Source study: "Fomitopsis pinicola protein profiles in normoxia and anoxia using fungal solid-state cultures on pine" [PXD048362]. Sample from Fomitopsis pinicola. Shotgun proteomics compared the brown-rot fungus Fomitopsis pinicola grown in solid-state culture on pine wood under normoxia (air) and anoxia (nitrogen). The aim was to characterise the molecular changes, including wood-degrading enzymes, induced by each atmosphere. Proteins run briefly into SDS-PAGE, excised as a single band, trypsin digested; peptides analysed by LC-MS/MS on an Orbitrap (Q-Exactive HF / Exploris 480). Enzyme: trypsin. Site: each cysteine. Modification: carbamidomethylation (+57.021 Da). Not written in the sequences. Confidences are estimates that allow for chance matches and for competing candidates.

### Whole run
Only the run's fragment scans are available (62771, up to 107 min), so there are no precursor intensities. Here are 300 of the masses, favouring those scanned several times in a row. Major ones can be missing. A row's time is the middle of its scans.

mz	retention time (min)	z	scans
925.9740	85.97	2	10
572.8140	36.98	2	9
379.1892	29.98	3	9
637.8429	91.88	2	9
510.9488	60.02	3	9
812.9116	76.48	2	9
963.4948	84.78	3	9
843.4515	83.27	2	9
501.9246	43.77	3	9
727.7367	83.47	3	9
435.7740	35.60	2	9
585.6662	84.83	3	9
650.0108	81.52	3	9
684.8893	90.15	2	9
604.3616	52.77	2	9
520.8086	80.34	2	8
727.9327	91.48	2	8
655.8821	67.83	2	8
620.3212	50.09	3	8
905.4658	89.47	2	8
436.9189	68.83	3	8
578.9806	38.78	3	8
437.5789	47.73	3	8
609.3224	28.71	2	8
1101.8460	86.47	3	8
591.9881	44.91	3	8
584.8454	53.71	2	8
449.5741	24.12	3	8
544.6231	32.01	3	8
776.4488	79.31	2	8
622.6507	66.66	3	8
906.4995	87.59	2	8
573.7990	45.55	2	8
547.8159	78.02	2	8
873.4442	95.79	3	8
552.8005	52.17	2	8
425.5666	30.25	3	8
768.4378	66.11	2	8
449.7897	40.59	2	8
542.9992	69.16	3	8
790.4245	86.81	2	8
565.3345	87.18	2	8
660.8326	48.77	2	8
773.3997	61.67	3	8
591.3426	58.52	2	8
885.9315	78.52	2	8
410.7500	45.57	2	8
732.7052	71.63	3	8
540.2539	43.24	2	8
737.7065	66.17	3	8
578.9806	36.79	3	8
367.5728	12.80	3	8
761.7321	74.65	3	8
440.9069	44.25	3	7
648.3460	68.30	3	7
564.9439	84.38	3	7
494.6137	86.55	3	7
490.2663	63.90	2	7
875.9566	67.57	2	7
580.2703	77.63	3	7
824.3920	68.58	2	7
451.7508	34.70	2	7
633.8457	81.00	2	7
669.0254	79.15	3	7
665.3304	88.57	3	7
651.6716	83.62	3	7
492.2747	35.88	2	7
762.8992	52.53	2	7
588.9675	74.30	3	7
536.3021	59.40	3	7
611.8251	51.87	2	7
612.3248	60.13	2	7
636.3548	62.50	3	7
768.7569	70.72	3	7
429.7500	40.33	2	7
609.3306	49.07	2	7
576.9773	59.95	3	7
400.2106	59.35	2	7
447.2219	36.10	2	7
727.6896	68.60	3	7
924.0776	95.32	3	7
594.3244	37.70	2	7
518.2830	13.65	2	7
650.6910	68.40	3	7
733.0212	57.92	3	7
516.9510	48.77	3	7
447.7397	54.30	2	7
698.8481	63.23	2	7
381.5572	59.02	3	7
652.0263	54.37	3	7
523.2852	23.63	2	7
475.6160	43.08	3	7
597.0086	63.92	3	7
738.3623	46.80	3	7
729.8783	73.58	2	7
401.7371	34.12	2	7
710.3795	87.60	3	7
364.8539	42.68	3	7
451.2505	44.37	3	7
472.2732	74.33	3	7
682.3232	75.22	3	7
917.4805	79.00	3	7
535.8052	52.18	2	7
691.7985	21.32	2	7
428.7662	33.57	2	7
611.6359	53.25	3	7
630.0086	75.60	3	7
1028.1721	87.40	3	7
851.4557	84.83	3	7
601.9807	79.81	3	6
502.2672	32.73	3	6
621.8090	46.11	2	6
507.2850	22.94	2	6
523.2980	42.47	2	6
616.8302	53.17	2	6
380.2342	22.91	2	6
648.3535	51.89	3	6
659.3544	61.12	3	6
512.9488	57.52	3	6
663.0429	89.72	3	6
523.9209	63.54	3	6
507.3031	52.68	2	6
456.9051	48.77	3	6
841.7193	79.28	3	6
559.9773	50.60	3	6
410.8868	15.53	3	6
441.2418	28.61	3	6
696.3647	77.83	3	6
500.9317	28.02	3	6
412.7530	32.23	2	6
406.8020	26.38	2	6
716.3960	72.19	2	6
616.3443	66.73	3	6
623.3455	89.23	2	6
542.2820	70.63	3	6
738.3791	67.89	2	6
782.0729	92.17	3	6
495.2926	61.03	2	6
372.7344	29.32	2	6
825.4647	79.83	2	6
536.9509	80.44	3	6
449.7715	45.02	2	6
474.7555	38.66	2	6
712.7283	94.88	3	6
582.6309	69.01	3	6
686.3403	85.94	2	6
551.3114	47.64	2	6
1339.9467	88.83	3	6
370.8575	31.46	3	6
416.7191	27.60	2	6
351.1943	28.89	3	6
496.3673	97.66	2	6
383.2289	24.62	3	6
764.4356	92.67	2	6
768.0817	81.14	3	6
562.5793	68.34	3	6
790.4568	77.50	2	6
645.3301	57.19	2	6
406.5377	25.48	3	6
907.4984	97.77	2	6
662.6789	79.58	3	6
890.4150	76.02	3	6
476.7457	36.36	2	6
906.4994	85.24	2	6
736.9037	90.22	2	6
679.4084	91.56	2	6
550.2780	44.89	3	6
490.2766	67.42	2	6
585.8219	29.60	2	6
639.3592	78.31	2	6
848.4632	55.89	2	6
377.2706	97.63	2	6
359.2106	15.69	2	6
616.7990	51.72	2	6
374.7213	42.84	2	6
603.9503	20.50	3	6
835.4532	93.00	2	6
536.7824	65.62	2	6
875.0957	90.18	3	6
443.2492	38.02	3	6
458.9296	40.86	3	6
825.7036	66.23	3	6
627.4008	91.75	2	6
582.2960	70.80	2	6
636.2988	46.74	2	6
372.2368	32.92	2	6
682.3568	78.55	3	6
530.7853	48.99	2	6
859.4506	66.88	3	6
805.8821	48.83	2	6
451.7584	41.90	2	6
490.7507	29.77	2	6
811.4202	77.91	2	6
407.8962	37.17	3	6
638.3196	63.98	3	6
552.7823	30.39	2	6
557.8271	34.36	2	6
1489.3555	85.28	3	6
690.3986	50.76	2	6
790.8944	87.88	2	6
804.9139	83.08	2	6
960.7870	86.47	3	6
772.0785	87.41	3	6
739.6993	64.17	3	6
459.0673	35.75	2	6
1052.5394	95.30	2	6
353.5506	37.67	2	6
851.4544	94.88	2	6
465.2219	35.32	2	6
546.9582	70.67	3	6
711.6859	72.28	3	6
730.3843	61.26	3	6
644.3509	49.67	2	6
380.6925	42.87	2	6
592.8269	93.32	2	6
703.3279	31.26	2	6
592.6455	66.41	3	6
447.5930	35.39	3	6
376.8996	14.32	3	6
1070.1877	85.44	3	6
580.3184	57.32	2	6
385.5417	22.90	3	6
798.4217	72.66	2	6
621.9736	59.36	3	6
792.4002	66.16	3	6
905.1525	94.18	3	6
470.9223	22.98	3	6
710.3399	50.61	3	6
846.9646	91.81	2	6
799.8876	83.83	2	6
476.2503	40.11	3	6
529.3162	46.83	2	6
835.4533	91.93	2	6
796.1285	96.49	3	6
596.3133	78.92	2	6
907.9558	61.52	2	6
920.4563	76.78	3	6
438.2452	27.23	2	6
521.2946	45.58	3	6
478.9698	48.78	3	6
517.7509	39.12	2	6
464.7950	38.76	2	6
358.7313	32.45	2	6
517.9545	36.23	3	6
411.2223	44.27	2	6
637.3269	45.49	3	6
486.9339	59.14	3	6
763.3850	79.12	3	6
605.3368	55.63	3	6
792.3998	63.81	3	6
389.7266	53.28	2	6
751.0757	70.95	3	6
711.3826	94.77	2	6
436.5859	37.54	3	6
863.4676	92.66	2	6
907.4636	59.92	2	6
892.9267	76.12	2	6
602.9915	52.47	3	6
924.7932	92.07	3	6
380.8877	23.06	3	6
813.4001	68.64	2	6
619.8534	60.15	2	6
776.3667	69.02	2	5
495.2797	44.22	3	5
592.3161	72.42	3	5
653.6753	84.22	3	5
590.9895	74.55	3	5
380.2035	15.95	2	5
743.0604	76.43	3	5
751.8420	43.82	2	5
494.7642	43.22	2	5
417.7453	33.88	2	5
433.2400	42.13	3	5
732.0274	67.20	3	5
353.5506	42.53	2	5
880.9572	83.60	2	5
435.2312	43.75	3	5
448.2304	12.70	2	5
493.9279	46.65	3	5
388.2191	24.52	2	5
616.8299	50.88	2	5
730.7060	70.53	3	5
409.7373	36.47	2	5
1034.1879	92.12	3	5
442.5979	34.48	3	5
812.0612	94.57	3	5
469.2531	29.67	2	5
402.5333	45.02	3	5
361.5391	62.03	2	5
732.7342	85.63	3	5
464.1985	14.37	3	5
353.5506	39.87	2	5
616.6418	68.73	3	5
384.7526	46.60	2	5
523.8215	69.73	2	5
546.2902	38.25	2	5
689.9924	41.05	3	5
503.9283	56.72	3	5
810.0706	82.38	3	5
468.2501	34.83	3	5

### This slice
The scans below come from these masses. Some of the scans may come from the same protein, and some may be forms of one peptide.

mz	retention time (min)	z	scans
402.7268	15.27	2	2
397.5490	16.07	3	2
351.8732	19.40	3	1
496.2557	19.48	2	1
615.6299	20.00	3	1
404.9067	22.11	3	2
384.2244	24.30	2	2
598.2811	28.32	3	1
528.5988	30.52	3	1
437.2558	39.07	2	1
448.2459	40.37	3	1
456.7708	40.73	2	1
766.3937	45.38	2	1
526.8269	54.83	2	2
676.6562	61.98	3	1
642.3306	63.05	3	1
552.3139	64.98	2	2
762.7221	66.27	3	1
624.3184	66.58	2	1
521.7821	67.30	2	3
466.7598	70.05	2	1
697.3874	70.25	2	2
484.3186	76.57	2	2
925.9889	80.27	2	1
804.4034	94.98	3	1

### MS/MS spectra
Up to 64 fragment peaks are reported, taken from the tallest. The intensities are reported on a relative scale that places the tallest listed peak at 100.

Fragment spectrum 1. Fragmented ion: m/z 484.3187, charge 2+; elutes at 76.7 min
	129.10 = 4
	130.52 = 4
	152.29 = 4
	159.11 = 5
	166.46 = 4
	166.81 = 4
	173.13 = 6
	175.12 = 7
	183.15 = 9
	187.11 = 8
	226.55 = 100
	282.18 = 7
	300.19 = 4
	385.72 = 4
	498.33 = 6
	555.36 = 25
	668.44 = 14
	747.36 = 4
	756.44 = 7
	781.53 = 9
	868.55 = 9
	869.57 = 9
Marked peaks: {"175.12": "y1+ +R", "498.33": "y4+ +PLL", "555.36": "y5+ +G", "668.44": "y6+ +L", "781.53": "y7+ +L", "868.55": "y8+ +S", "187.11": "b2+ +VS", "300.19": "b3+ +L", "282.18": "b3-H2O+", "159.11": "a2+"}
First choice: VSLLGPLLR, probability 0.99

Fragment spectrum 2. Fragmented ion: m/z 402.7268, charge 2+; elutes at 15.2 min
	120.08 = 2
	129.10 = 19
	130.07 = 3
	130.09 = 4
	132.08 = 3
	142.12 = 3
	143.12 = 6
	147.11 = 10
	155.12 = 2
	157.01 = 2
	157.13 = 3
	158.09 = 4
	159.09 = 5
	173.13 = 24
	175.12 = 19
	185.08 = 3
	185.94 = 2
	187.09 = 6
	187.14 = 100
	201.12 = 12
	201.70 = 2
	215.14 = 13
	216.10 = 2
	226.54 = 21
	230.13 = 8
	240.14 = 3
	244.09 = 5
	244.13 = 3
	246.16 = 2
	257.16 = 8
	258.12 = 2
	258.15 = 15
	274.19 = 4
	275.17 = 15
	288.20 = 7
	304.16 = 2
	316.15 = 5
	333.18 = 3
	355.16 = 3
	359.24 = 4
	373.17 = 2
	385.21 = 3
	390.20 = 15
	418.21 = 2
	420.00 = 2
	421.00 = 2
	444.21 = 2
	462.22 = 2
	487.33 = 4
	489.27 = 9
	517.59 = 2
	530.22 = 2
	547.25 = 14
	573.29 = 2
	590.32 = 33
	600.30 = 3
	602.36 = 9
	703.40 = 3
Marked peaks: {"147.11": "y1+ +K", "275.17": "y2+ +Q", "390.20": "y3+ +D", "489.27": "y4+ +V", "590.32": "y5+ +T", "703.40": "y6+ +L", "215.14": "b2+ +TL", "129.10": "y1-H2O+", "130.09": "y1-NH3+", "257.16": "y2-H2O+", "258.15": "y2-NH3+", "573.29": "y5-NH3+", "187.14": "a2+", "173.13": "int TV-CO", "201.12": "int TV", "216.10": "int DQ-CO", "244.09": "int DQ", "316.15": "int TVD", "444.21": "int TVDQ"}
First choice: TLTVDQK, probability 0.99

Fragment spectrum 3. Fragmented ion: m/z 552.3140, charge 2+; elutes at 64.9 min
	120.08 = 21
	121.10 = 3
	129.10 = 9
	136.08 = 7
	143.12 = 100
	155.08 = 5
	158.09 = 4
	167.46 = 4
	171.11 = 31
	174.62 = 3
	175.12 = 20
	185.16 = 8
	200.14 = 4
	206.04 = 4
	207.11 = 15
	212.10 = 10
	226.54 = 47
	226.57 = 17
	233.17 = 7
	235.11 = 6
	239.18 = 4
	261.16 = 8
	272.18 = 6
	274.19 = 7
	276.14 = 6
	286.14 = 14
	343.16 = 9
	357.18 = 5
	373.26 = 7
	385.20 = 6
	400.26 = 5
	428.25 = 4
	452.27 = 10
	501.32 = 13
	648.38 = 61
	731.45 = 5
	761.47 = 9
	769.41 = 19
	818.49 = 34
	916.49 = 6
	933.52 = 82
Marked peaks: {"175.12": "y1+ +R", "274.19": "y2+ +V", "373.26": "y3+ +V", "501.32": "y4+ +Q", "648.38": "y5+ +F", "761.47": "y6+ +I", "818.49": "y7+ +G", "933.52": "y8+ +D", "171.11": "b2+ +AV", "286.14": "b3+ +D", "343.16": "b4+ +G", "158.09": "y1-NH3+", "916.49": "y8-NH3+", "143.12": "a2+", "233.17": "int IF-CO", "261.16": "int IF", "276.14": "int FQ", "120.08": "immonium F"}
First choice: AVDGIFQVVR, probability 0.99

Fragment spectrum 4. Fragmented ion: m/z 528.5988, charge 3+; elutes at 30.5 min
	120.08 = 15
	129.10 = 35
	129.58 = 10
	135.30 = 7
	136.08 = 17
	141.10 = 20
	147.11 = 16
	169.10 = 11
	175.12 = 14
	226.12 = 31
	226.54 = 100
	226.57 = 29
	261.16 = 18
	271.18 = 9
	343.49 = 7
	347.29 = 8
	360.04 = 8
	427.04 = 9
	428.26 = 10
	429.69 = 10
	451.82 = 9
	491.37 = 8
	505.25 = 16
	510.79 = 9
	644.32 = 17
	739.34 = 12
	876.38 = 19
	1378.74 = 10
Marked peaks: {"147.11": "y1+ +K", "261.16": "y2+ +N", "876.38": "y7+", "644.32": "y12++", "169.10": "b2+ +AP", "129.10": "y1-H2O+", "141.10": "a2+", "120.08": "immonium F"}
First choice: APQAAGVIHSDFENK, probability 0.90

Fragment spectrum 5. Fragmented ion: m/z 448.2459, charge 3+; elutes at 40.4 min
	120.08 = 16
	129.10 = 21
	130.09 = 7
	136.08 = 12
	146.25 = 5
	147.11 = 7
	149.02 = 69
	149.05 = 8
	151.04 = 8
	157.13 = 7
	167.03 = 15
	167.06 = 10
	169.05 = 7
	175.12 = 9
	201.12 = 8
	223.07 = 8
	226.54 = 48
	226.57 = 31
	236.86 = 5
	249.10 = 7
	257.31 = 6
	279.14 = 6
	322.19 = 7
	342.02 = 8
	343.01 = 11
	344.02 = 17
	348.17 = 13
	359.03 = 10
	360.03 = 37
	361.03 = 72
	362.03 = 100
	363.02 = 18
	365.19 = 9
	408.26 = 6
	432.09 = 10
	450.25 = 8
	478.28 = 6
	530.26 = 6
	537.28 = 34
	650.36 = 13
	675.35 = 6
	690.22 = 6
Marked peaks: {"175.12": "y1+ +R", "322.19": "y2+ +F", "450.25": "y3+ +Q", "537.28": "y4+ +S", "650.36": "y5+ +L", "365.19": "b3+ +QHV", "478.28": "b4+ +L", "249.10": "b2-NH3+", "348.17": "b3-NH3+", "675.35": "b6-H2O+", "120.08": "immonium F"}
First choice: QHVLSQLSQFR, probability 0.99

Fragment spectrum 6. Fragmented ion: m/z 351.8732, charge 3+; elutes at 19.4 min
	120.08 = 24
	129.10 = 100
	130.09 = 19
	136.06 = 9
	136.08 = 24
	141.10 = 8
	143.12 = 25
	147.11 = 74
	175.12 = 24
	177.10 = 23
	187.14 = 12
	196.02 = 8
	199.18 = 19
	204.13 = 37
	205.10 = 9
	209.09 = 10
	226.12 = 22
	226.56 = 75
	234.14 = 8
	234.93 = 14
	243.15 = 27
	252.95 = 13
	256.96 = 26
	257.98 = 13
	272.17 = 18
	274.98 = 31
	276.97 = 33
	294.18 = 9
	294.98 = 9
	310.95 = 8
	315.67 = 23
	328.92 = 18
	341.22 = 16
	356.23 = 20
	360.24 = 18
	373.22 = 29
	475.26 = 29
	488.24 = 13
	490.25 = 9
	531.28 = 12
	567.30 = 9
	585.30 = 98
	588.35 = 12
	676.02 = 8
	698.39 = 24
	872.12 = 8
Marked peaks: {"175.12": "y1+ +R", "272.17": "y2+ +P", "373.22": "y3+ +T", "488.24": "y4+ +D", "585.30": "y5+ +P", "698.39": "y6+ +L", "356.23": "b3+ +LNK", "567.30": "y5-H2O+"}
First choice: LNKLPDTPR, probability 0.99

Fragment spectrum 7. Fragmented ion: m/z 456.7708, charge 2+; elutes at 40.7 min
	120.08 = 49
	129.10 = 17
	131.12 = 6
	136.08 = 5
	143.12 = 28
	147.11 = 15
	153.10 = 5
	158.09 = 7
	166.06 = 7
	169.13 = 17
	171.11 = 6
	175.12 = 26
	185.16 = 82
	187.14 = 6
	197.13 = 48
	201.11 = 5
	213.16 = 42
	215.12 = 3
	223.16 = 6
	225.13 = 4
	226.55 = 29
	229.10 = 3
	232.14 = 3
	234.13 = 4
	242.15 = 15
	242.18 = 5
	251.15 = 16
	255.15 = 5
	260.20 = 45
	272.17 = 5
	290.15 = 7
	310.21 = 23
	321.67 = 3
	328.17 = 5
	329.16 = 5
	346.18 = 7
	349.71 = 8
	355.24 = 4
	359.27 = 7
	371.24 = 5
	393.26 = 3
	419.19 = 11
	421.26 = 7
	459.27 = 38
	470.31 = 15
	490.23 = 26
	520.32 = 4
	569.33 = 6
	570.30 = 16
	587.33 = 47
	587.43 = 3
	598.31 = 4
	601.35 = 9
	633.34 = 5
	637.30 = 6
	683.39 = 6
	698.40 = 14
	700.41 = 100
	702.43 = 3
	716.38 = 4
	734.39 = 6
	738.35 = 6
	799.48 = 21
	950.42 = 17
Marked peaks: {"175.12": "y1+ +R", "272.17": "y2+ +P", "371.24": "y3+ +V", "470.31": "y4+ +V", "601.35": "y5+ +M", "698.40": "y6+ +P", "349.71": "y6++", "158.09": "y1-NH3+", "255.15": "y2-NH3+", "197.13": "b2-H2O+", "187.14": "a2+"}
First choice: LTPMVVPR, probability 0.99
Likely also present: GLLHPDTFAEDR, 3+, precursor 457.56. Ions: b2+ 171.11, y2+ 290.15, y3+ 419.19, y4+ 490.23, b6+ 633.34, y5+ 637.30, b7+ 734.39, y8+ 950.42

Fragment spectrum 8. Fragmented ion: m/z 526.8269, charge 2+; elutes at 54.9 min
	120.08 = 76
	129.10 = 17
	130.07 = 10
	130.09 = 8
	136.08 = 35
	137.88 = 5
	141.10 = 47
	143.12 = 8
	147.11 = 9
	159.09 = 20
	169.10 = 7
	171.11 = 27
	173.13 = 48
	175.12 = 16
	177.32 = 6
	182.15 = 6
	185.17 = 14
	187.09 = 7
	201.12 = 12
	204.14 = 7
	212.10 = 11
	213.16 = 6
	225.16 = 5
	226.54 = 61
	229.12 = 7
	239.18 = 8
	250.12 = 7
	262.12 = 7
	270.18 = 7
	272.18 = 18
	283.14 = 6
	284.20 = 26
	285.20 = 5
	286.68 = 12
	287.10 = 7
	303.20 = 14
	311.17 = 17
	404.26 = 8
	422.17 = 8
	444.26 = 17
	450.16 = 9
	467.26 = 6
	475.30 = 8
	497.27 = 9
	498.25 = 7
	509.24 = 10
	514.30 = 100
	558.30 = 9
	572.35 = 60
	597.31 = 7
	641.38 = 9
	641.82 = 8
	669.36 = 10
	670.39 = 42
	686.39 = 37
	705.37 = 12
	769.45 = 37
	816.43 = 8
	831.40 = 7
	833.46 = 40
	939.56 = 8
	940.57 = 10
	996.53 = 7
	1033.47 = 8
Marked peaks: {"147.11": "y1+ +K", "204.14": "y2+ +G", "303.20": "y3+ +V", "514.30": "y5+ +PN", "670.39": "y7+ +GV", "769.45": "y8+ +V", "939.56": "y10+ +GI", "171.11": "b2+ +IG", "284.20": "b3+ +I", "129.10": "y1-H2O+", "130.09": "y1-NH3+", "497.27": "y5-NH3+", "143.12": "a2+", "270.18": "int GIV", "311.17": "int VPN"}
First choice: IGIVGVPNVGK, probability 0.99

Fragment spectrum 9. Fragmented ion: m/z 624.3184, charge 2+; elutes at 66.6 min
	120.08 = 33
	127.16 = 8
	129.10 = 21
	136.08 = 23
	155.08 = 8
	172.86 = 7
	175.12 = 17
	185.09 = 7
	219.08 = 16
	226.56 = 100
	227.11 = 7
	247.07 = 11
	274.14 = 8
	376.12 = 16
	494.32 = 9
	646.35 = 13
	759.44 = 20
Marked peaks: {"175.12": "y1+ +R", "646.35": "y5+", "759.44": "y6+ +I", "247.07": "b2+ +DM", "376.12": "b3+ +E", "219.08": "a2+"}
First choice: DMEIIQTELR, probability 0.99

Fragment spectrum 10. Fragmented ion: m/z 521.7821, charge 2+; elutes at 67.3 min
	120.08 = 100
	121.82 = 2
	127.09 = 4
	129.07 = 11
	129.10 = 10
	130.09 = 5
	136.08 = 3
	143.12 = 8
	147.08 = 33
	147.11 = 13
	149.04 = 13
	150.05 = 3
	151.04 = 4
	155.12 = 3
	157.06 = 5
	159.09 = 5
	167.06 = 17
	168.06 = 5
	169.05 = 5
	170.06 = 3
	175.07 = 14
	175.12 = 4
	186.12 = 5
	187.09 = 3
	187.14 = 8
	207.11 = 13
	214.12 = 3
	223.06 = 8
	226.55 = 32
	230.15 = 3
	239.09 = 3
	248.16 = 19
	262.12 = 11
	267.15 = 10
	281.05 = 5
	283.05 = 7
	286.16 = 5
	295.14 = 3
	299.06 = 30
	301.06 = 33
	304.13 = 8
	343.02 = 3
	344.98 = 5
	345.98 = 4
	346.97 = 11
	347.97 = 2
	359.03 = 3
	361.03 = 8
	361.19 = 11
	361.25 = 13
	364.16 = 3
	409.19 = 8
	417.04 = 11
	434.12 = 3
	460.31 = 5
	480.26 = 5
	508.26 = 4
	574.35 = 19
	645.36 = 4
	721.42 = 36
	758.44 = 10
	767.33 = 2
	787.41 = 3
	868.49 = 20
Marked peaks: {"147.11": "y1+ +K", "248.16": "y2+ +T", "361.25": "y3+ +L", "460.31": "y4+ +V", "574.35": "y5+ +N", "721.42": "y6+ +F", "868.49": "y7+ +F", "175.07": "b2+ +SS", "129.10": "y1-H2O+", "130.09": "y1-NH3+", "230.15": "y2-H2O+", "157.06": "b2-H2O+", "304.13": "b3-H2O+", "147.08": "a2+", "186.12": "int NV-CO", "214.12": "int NV", "262.12": "int FN", "267.15": "int FF-CO", "295.14": "int FF", "361.19": "int FNV", "409.19": "int FFN", "508.26": "int FFNV", "120.08": "immonium F"}
First choice: SSFFNVLTK, probability 0.99

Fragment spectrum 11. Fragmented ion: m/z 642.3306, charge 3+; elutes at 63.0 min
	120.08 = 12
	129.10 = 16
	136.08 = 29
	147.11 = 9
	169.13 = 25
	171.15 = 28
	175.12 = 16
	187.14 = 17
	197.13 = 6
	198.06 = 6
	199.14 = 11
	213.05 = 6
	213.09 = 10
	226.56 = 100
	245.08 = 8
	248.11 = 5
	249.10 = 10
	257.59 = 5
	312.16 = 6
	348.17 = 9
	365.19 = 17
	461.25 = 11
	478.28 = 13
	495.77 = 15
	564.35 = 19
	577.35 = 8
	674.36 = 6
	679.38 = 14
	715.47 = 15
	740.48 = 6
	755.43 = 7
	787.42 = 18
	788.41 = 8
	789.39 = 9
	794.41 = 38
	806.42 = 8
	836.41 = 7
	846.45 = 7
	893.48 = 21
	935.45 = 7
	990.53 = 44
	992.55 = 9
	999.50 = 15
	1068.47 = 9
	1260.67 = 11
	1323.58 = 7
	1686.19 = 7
Marked peaks: {"175.12": "y1+ +R", "564.35": "y4+ +YLL", "679.38": "y5+ +D", "794.41": "y6+ +D", "893.48": "y7+ +V", "990.53": "y8+ +P", "495.77": "y8++", "365.19": "b3+ +QHV", "478.28": "b4+ +L", "577.35": "b5+ +V", "806.42": "b7+ +ND", "935.45": "b8+ +E", "248.11": "b2-H2O+", "249.10": "b2-NH3+", "348.17": "b3-NH3+", "461.25": "b4-NH3+", "674.36": "b6-NH3+", "788.41": "b7-H2O+", "789.39": "b7-NH3+", "169.13": "int PV-CO", "197.13": "int PV", "245.08": "int DE", "312.16": "int PVD", "136.08": "immonium Y"}
First choice: QHVLVNDEPVDDYLLR, probability 0.99

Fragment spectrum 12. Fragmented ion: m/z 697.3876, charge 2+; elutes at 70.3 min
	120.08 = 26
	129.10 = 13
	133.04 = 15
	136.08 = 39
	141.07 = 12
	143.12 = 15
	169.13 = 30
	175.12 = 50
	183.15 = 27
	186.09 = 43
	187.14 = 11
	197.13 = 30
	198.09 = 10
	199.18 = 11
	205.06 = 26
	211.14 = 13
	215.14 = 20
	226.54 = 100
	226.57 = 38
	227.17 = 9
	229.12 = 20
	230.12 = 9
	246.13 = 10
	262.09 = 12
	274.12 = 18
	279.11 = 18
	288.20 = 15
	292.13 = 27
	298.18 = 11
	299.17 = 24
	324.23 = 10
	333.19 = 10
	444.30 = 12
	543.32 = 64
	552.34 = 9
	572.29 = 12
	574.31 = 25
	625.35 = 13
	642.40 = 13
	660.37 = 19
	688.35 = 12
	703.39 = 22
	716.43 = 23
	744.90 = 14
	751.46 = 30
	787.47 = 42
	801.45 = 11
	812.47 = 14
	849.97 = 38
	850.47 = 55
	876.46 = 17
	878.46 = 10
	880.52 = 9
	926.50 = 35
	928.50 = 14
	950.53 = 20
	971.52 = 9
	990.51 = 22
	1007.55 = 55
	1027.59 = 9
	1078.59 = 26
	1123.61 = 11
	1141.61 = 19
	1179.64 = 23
Marked peaks: {"175.12": "y1+ +R", "288.20": "y2+ +I", "716.43": "y6+", "787.47": "y7+ +A", "950.53": "y8+ +Y", "1007.55": "y9+ +G", "1078.59": "y10+ +A", "1179.64": "y11+ +T", "215.14": "b2+ +IT", "878.46": "b9+", "197.13": "b2-H2O+", "298.18": "b3-H2O+", "187.14": "a2+", "850.47": "a9+", "230.12": "int TAG", "292.13": "int AGY", "136.08": "immonium Y"}
First choice: ITTAGYASLDLIR, probability 0.99
Likely also present: ANICIITNPVNSM(+15.99)VPIASR, 3+, precursor 696.03. Ions: b2+ 186.09, b3+ 299.17, y3+ 333.19, y5+ 543.32, b5+ 572.29, y6+ 642.40, y8+ 876.46, y9+ 990.51

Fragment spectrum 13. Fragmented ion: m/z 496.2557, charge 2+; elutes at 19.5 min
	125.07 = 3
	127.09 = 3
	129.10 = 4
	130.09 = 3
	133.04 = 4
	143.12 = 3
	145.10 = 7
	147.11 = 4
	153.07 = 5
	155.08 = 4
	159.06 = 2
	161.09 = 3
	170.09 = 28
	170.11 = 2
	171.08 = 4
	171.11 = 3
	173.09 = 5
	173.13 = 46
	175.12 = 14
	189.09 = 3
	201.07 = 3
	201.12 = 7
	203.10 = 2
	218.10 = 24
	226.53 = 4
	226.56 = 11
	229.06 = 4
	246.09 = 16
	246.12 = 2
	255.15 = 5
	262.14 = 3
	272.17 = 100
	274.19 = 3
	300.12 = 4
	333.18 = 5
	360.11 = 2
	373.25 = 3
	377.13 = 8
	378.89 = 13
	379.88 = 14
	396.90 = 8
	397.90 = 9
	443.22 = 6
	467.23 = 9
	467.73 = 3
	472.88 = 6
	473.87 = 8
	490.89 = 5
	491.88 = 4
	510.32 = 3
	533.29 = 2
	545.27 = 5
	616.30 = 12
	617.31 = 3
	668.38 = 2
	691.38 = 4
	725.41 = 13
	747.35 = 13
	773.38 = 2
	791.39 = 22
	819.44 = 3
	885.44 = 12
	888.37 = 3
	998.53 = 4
Marked peaks: {"147.11": "y1+ +K", "262.14": "y2+ +D", "333.18": "y3+ +A", "533.29": "y5+ +SL", "791.39": "y8+ +GSN", "201.12": "b2+ +SL", "129.10": "y1-H2O+", "130.09": "y1-NH3+", "773.38": "y8-H2O+", "173.13": "a2+"}
First choice: SLGSNSLADK, probability 0.99
Likely also present: NMMAASDPR, 2+, precursor 496.72. Ions: y1+ 175.12, b2+ 246.09, y2+ 272.17, b3+ 377.13, y5+ 545.27, y6+ 616.30, y7+ 747.35

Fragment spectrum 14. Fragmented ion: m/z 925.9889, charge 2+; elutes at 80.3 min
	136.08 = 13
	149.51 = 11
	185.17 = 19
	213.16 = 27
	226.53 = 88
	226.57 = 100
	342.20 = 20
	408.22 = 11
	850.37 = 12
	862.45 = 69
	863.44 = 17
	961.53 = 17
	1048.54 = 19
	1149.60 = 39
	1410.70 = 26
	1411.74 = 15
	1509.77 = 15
Marked peaks: {"862.45": "y8+", "1048.54": "y10+ +SV", "1149.60": "y11+ +T", "1410.70": "y13+ +NF", "1509.77": "y14+ +V", "213.16": "b2+ +LV", "342.20": "b3+ +E", "185.17": "a2+"}
First choice: LVEVNFTSVPSSMTLAR, probability 0.90

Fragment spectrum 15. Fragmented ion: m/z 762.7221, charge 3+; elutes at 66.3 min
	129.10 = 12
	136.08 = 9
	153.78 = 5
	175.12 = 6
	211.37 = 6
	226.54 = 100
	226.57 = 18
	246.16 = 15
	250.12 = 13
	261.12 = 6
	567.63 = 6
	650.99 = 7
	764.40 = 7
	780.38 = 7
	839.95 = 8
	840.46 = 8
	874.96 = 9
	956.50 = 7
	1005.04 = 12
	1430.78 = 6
Marked peaks: {"175.12": "y1+ +R", "246.16": "y2+ +A", "874.96": "y16++", "956.50": "y17++ +Y", "1005.04": "y18++ +P", "250.12": "a2+", "136.08": "immonium Y"}
First choice: NYPYATINPEEARIPVPDAR, probability 0.90

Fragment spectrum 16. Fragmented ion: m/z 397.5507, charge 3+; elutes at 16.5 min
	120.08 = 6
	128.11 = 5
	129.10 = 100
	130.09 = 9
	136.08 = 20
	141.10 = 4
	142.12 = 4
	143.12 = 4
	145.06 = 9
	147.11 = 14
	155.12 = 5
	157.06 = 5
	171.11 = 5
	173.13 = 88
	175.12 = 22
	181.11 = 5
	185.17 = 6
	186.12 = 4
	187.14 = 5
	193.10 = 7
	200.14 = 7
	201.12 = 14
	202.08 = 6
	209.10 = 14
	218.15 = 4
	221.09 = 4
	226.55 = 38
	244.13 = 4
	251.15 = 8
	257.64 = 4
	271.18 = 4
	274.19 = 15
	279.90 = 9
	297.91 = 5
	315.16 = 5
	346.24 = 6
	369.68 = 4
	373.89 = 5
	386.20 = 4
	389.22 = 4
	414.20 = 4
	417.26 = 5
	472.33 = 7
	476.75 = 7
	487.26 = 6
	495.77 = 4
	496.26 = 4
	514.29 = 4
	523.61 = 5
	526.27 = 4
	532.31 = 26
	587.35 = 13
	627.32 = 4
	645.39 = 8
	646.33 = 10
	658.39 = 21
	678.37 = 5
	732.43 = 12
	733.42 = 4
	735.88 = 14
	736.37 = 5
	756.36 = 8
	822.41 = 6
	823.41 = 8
Relative to scan 13, the neutral mass is about 199.13 Da heavier. The peaks in common include that scan's b2+ and y1+. Moved by the same mass: that scan's y3+ to 532.31 (y5+ here), y5+ to 732.43 (y7+ here).
Marked peaks: {"147.11": "y1+ +K", "218.15": "y2+ +A", "346.24": "y3+ +K", "532.31": "y5+ +AD", "645.39": "y6+ +L", "732.43": "y7+ +S", "495.77": "y10++ +GSN", "201.12": "b2+ +SL", "487.26": "b10++", "129.10": "y1-H2O+", "130.09": "y1-NH3+", "200.14": "y2-H2O+", "514.29": "y5-H2O+", "173.13": "a2+", "315.16": "int NSL", "386.20": "int NSLA"}
First choice: SLGSNSLADKAK, probability 0.99
Likely also present: ITGYETHDVR, 3+, precursor 397.53. Ions: y1+ 175.12, y2+ 274.19, y3+ 389.22, y4+ 526.27, y5+ 627.32, y6+ 756.36

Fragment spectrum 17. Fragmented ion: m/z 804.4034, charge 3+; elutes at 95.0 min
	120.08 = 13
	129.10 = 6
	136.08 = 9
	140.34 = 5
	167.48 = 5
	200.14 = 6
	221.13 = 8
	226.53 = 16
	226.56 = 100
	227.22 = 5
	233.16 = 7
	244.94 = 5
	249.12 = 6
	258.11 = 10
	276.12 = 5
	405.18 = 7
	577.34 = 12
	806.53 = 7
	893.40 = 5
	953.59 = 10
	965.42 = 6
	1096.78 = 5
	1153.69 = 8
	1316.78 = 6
Marked peaks: {"806.53": "y7+", "953.59": "y8+ +F", "1153.69": "y10+ +SL", "577.34": "y10++", "1316.78": "y11+ +Y", "276.12": "b3+ +SST", "129.10": "y1-H2O+", "258.11": "b3-H2O+", "405.18": "b4-H2O+", "120.08": "immonium F", "136.08": "immonium Y"}
First choice: SSTFIADDEEYSLFSVVVFKK, probability 0.90

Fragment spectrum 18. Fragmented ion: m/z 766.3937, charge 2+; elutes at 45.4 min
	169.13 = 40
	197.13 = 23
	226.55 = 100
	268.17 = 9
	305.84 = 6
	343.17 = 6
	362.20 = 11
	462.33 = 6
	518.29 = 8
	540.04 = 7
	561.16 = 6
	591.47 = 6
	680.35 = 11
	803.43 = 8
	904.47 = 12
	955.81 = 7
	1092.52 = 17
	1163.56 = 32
Marked peaks: {"362.20": "y4+", "518.29": "y6+ +GV", "803.43": "y9+ +AVD", "904.47": "y10+ +T", "1092.52": "y12+ +GM", "1163.56": "y13+ +A", "680.35": "y15++ +PV", "268.17": "int APV"}
First choice: TAPVAGMTAVDGVSAGK, probability 0.90

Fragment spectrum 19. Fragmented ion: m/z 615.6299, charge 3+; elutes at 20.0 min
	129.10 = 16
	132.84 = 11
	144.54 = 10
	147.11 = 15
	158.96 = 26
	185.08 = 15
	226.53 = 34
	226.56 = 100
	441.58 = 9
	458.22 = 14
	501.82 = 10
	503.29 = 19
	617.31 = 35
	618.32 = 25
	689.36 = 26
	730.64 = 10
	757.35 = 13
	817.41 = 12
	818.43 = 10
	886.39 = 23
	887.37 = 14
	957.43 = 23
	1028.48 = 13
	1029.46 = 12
Marked peaks: {"503.29": "y5+", "618.32": "y6+ +D", "689.36": "y7+ +A", "817.41": "y8+ +Q", "757.35": "b7+", "886.39": "b8+ +E", "957.43": "b9+ +A"}
First choice: VREEGGEEAAQADAASVR, probability 0.90

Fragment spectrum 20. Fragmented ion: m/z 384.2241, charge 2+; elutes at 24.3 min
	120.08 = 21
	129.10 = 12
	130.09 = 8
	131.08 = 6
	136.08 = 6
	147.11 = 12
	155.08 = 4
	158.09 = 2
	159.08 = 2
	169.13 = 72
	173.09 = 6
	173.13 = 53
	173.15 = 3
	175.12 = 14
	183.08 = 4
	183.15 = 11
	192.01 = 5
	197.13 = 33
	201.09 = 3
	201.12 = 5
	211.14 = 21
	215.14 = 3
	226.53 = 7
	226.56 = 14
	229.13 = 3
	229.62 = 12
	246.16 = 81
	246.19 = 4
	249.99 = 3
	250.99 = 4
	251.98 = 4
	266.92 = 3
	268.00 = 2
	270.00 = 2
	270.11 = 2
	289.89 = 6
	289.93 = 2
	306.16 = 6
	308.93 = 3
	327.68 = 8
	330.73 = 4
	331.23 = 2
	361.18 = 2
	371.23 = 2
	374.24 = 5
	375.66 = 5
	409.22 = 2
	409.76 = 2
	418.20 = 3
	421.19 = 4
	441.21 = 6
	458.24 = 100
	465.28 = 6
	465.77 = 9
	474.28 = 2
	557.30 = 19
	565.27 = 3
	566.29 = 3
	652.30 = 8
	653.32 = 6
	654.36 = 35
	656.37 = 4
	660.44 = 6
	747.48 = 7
Marked peaks: {"175.12": "y1+ +R", "246.16": "y2+ +A", "361.18": "y3+ +D", "458.24": "y4+ +P", "229.62": "y4++", "557.30": "y5+ +V", "654.36": "y6+ +P", "327.68": "y6++", "211.14": "b2+ +IP", "158.09": "y1-NH3+", "229.13": "y2-NH3+", "441.21": "y4-NH3+", "183.15": "a2+", "169.13": "int PV-CO", "197.13": "int PV"}
First choice: IPVPDAR, probability 0.99

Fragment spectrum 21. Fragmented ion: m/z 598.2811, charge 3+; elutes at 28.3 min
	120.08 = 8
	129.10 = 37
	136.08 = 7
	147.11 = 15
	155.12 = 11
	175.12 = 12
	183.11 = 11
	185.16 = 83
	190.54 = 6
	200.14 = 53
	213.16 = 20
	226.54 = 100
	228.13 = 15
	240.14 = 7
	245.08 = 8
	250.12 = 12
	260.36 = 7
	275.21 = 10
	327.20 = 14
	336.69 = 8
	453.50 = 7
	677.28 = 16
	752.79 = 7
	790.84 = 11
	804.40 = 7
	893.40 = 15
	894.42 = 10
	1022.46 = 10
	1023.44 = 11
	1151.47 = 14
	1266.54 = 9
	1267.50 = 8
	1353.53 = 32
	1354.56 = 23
Marked peaks: {"147.11": "y1+ +K", "275.21": "y2+ +K", "893.40": "y7+", "1022.46": "y8+ +E", "1151.47": "y9+ +E", "1266.54": "y10+ +D", "1353.53": "y11+ +S", "677.28": "y11++", "790.84": "y13++ +NL", "213.16": "b2+ +LV", "327.20": "b3+ +N", "129.10": "y1-H2O+", "185.16": "a2+"}
First choice: LVNLSDEECAEEEKK, probability 0.99

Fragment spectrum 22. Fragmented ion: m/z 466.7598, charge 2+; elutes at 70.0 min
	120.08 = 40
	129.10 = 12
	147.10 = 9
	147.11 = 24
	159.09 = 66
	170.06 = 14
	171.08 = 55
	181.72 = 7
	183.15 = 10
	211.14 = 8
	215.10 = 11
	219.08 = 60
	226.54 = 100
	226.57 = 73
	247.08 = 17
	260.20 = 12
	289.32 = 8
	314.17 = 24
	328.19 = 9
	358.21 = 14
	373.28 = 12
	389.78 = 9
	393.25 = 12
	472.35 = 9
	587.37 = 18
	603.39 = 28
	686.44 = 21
Marked peaks: {"147.11": "y1+ +K", "260.20": "y2+ +I", "373.28": "y3+ +L", "472.35": "y4+ +V", "587.37": "y5+ +D", "686.44": "y6+ +V", "247.08": "b2+ +DM", "129.10": "y1-H2O+", "219.08": "a2+", "314.17": "int VDV", "328.19": "int DVL"}
First choice: DMVDVLIK, probability 0.99

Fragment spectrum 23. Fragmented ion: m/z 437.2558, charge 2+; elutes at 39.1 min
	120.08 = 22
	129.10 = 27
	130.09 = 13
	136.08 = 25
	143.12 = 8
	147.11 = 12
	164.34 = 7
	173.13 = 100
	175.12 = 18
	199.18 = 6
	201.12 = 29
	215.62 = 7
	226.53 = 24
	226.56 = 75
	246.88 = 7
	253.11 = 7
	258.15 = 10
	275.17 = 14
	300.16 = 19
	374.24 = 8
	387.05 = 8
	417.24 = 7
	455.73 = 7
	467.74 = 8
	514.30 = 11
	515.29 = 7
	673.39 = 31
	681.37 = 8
Marked peaks: {"147.11": "y1+ +K", "275.17": "y2+ +Q", "374.24": "y3+ +V", "673.39": "y6+ +ADI", "201.12": "b2+ +SL", "129.10": "y1-H2O+", "130.09": "y1-NH3+", "258.15": "y2-NH3+", "173.13": "a2+", "300.16": "int LAD"}
First choice: SLADIVQK, probability 0.95

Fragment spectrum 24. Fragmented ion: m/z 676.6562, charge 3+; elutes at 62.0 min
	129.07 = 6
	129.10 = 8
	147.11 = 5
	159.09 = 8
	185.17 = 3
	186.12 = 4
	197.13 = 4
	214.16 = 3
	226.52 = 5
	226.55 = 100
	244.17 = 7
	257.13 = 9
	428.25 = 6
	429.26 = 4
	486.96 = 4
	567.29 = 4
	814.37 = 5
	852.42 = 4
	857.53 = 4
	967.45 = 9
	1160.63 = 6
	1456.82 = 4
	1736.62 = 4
Marked peaks: {"147.11": "y1+ +K", "567.29": "y4+ +AYW", "852.42": "y7+ +GDI", "967.45": "y8+ +D", "257.13": "b2+ +QQ", "129.10": "y1-H2O+", "814.37": "b7-NH3+", "159.09": "immonium W"}
First choice: QQGKPYEMVDGDIAYWK, probability 0.90

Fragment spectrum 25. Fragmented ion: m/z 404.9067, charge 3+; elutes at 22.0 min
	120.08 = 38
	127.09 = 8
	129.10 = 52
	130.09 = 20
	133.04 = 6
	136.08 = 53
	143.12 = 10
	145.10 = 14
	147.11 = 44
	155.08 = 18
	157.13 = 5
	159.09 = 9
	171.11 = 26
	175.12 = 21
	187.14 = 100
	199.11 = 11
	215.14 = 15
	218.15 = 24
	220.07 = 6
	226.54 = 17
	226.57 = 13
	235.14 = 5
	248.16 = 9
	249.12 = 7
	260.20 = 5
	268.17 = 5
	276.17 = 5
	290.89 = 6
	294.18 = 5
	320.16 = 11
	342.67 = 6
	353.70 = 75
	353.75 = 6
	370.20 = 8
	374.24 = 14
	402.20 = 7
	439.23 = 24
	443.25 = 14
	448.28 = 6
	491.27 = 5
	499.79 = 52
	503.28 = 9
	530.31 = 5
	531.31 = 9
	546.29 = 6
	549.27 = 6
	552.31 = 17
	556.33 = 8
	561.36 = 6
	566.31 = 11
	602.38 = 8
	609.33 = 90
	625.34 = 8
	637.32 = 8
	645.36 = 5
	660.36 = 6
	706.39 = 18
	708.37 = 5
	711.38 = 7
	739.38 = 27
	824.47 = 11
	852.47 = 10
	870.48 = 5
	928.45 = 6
Marked peaks: {"147.11": "y1+ +K", "260.20": "y2+ +L", "374.24": "y3+ +N", "443.25": "y8++", "499.79": "y9++ +L", "556.33": "y10++ +L", "215.14": "b2+ +TL", "129.10": "y1-H2O+", "130.09": "y1-NH3+", "491.27": "y9-NH3++", "187.14": "a2+"}
First choice: TLLGRPSNNLK, probability 0.99
Likely also present: TPGLYTR, 2+, precursor 404.22. Ions: y1+ 175.12, b2+ 199.11, y2+ 276.17, y3+ 439.23, y4+ 552.31, y5+ 609.33, y6+ 706.39

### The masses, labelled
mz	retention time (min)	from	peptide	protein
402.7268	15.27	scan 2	TLTVDQK	Obg-like ATPase 1 (S8F4X4)
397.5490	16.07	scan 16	SLGSNSLADKAK	Obg-like ATPase 1 (S8F4X4)
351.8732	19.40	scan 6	LNKLPDTPR	Glycylpeptide N-tetradecanoyltransferase (S8F0T4)
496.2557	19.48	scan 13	SLGSNSLADK	Obg-like ATPase 1 (S8F4X4)
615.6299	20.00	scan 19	VREEGGEEAAQADAASVR	Glycylpeptide N-tetradecanoyltransferase (S8F0T4)
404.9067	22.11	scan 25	TLLGRPSNNLK	Obg-like ATPase 1 (S8F4X4)
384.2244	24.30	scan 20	IPVPDAR	Obg-like ATPase 1 (S8F4X4)
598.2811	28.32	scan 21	LVNLSDEECAEEEKK	Obg-like ATPase 1 (S8F4X4)
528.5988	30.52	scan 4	APQAAGVIHSDFENK	Obg-like ATPase 1 (S8F4X4)
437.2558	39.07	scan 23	SLADIVQK	V-type proton ATPase subunit C (S8EIN5)
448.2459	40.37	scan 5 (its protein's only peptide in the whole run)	QHVLSQLSQFR	p-loop containing nucleoside triphosphate hydrolase protein (A0A165SNV6) (rests on one peptide)
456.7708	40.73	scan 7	LTPMVVPR	V-type proton ATPase subunit C (S8EIN5)
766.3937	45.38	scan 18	TAPVAGMTAVDGVSAGK	Glycylpeptide N-tetradecanoyltransferase (S8F0T4)
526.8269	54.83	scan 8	IGIVGVPNVGK	Obg-like ATPase 1 (S8F4X4)
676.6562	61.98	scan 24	QQGKPYEMVDGDIAYWK	Obg-like ATPase 1 (S8F4X4)
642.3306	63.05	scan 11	QHVLVNDEPVDDYLLR	V-type proton ATPase subunit C (S8EIN5)
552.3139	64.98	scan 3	AVDGIFQVVR	Obg-like ATPase 1 (S8F4X4)
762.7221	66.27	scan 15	NYPYATINPEEARIPVPDAR	Obg-like ATPase 1 (S8F4X4)
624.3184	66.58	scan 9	DMEIIQTELR	Obg-like ATPase 1 (S8F4X4)
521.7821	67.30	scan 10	SSFFNVLTK	Obg-like ATPase 1 (S8F4X4)
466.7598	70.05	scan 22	DMVDVLIK	V-type proton ATPase subunit C (S8EIN5)
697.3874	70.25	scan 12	ITTAGYASLDLIR	Obg-like ATPase 1 (S8F4X4)
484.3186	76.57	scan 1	VSLLGPLLR	RING-type E3 ubiquitin transferase (S8FW30)
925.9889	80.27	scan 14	LVEVNFTSVPSSMTLAR	Glycylpeptide N-tetradecanoyltransferase (S8F0T4)
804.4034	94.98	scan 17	SSTFIADDEEYSLFSVVVFKK	V-type proton ATPase subunit C (S8EIN5)

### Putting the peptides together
- Scans 2, 3, 4, 8, 9, 10, 12, 13, 15, 16, 20, 21, 24 and 25: 14 peptides of Obg-like ATPase 1 (FOMPIDRAFT_1167253, S8F4X4, Fomitopsis schrenkii). These scans cover residues 13-43, 51-70, 116-125, 144-153, 173-184, 197-203, 275-289, 299-311, 331-345 and 374-390 of its 393 residues.
- Scans 6, 14, 18 and 19: 4 peptides of Glycylpeptide N-tetradecanoyltransferase (FOMPIDRAFT_1032890, S8F0T4, Fomitopsis schrenkii). These scans cover residues 86-103, 324-340, 344-352 and 533-549 of its 556 residues.
- Scans 7, 11, 17, 22 and 23: 5 peptides of V-type proton ATPase subunit C (FOMPIDRAFT_135508, S8EIN5, Fomitopsis schrenkii). These scans cover residues 94-109, 126-133, 171-178 and 210-238 of its 392 residues.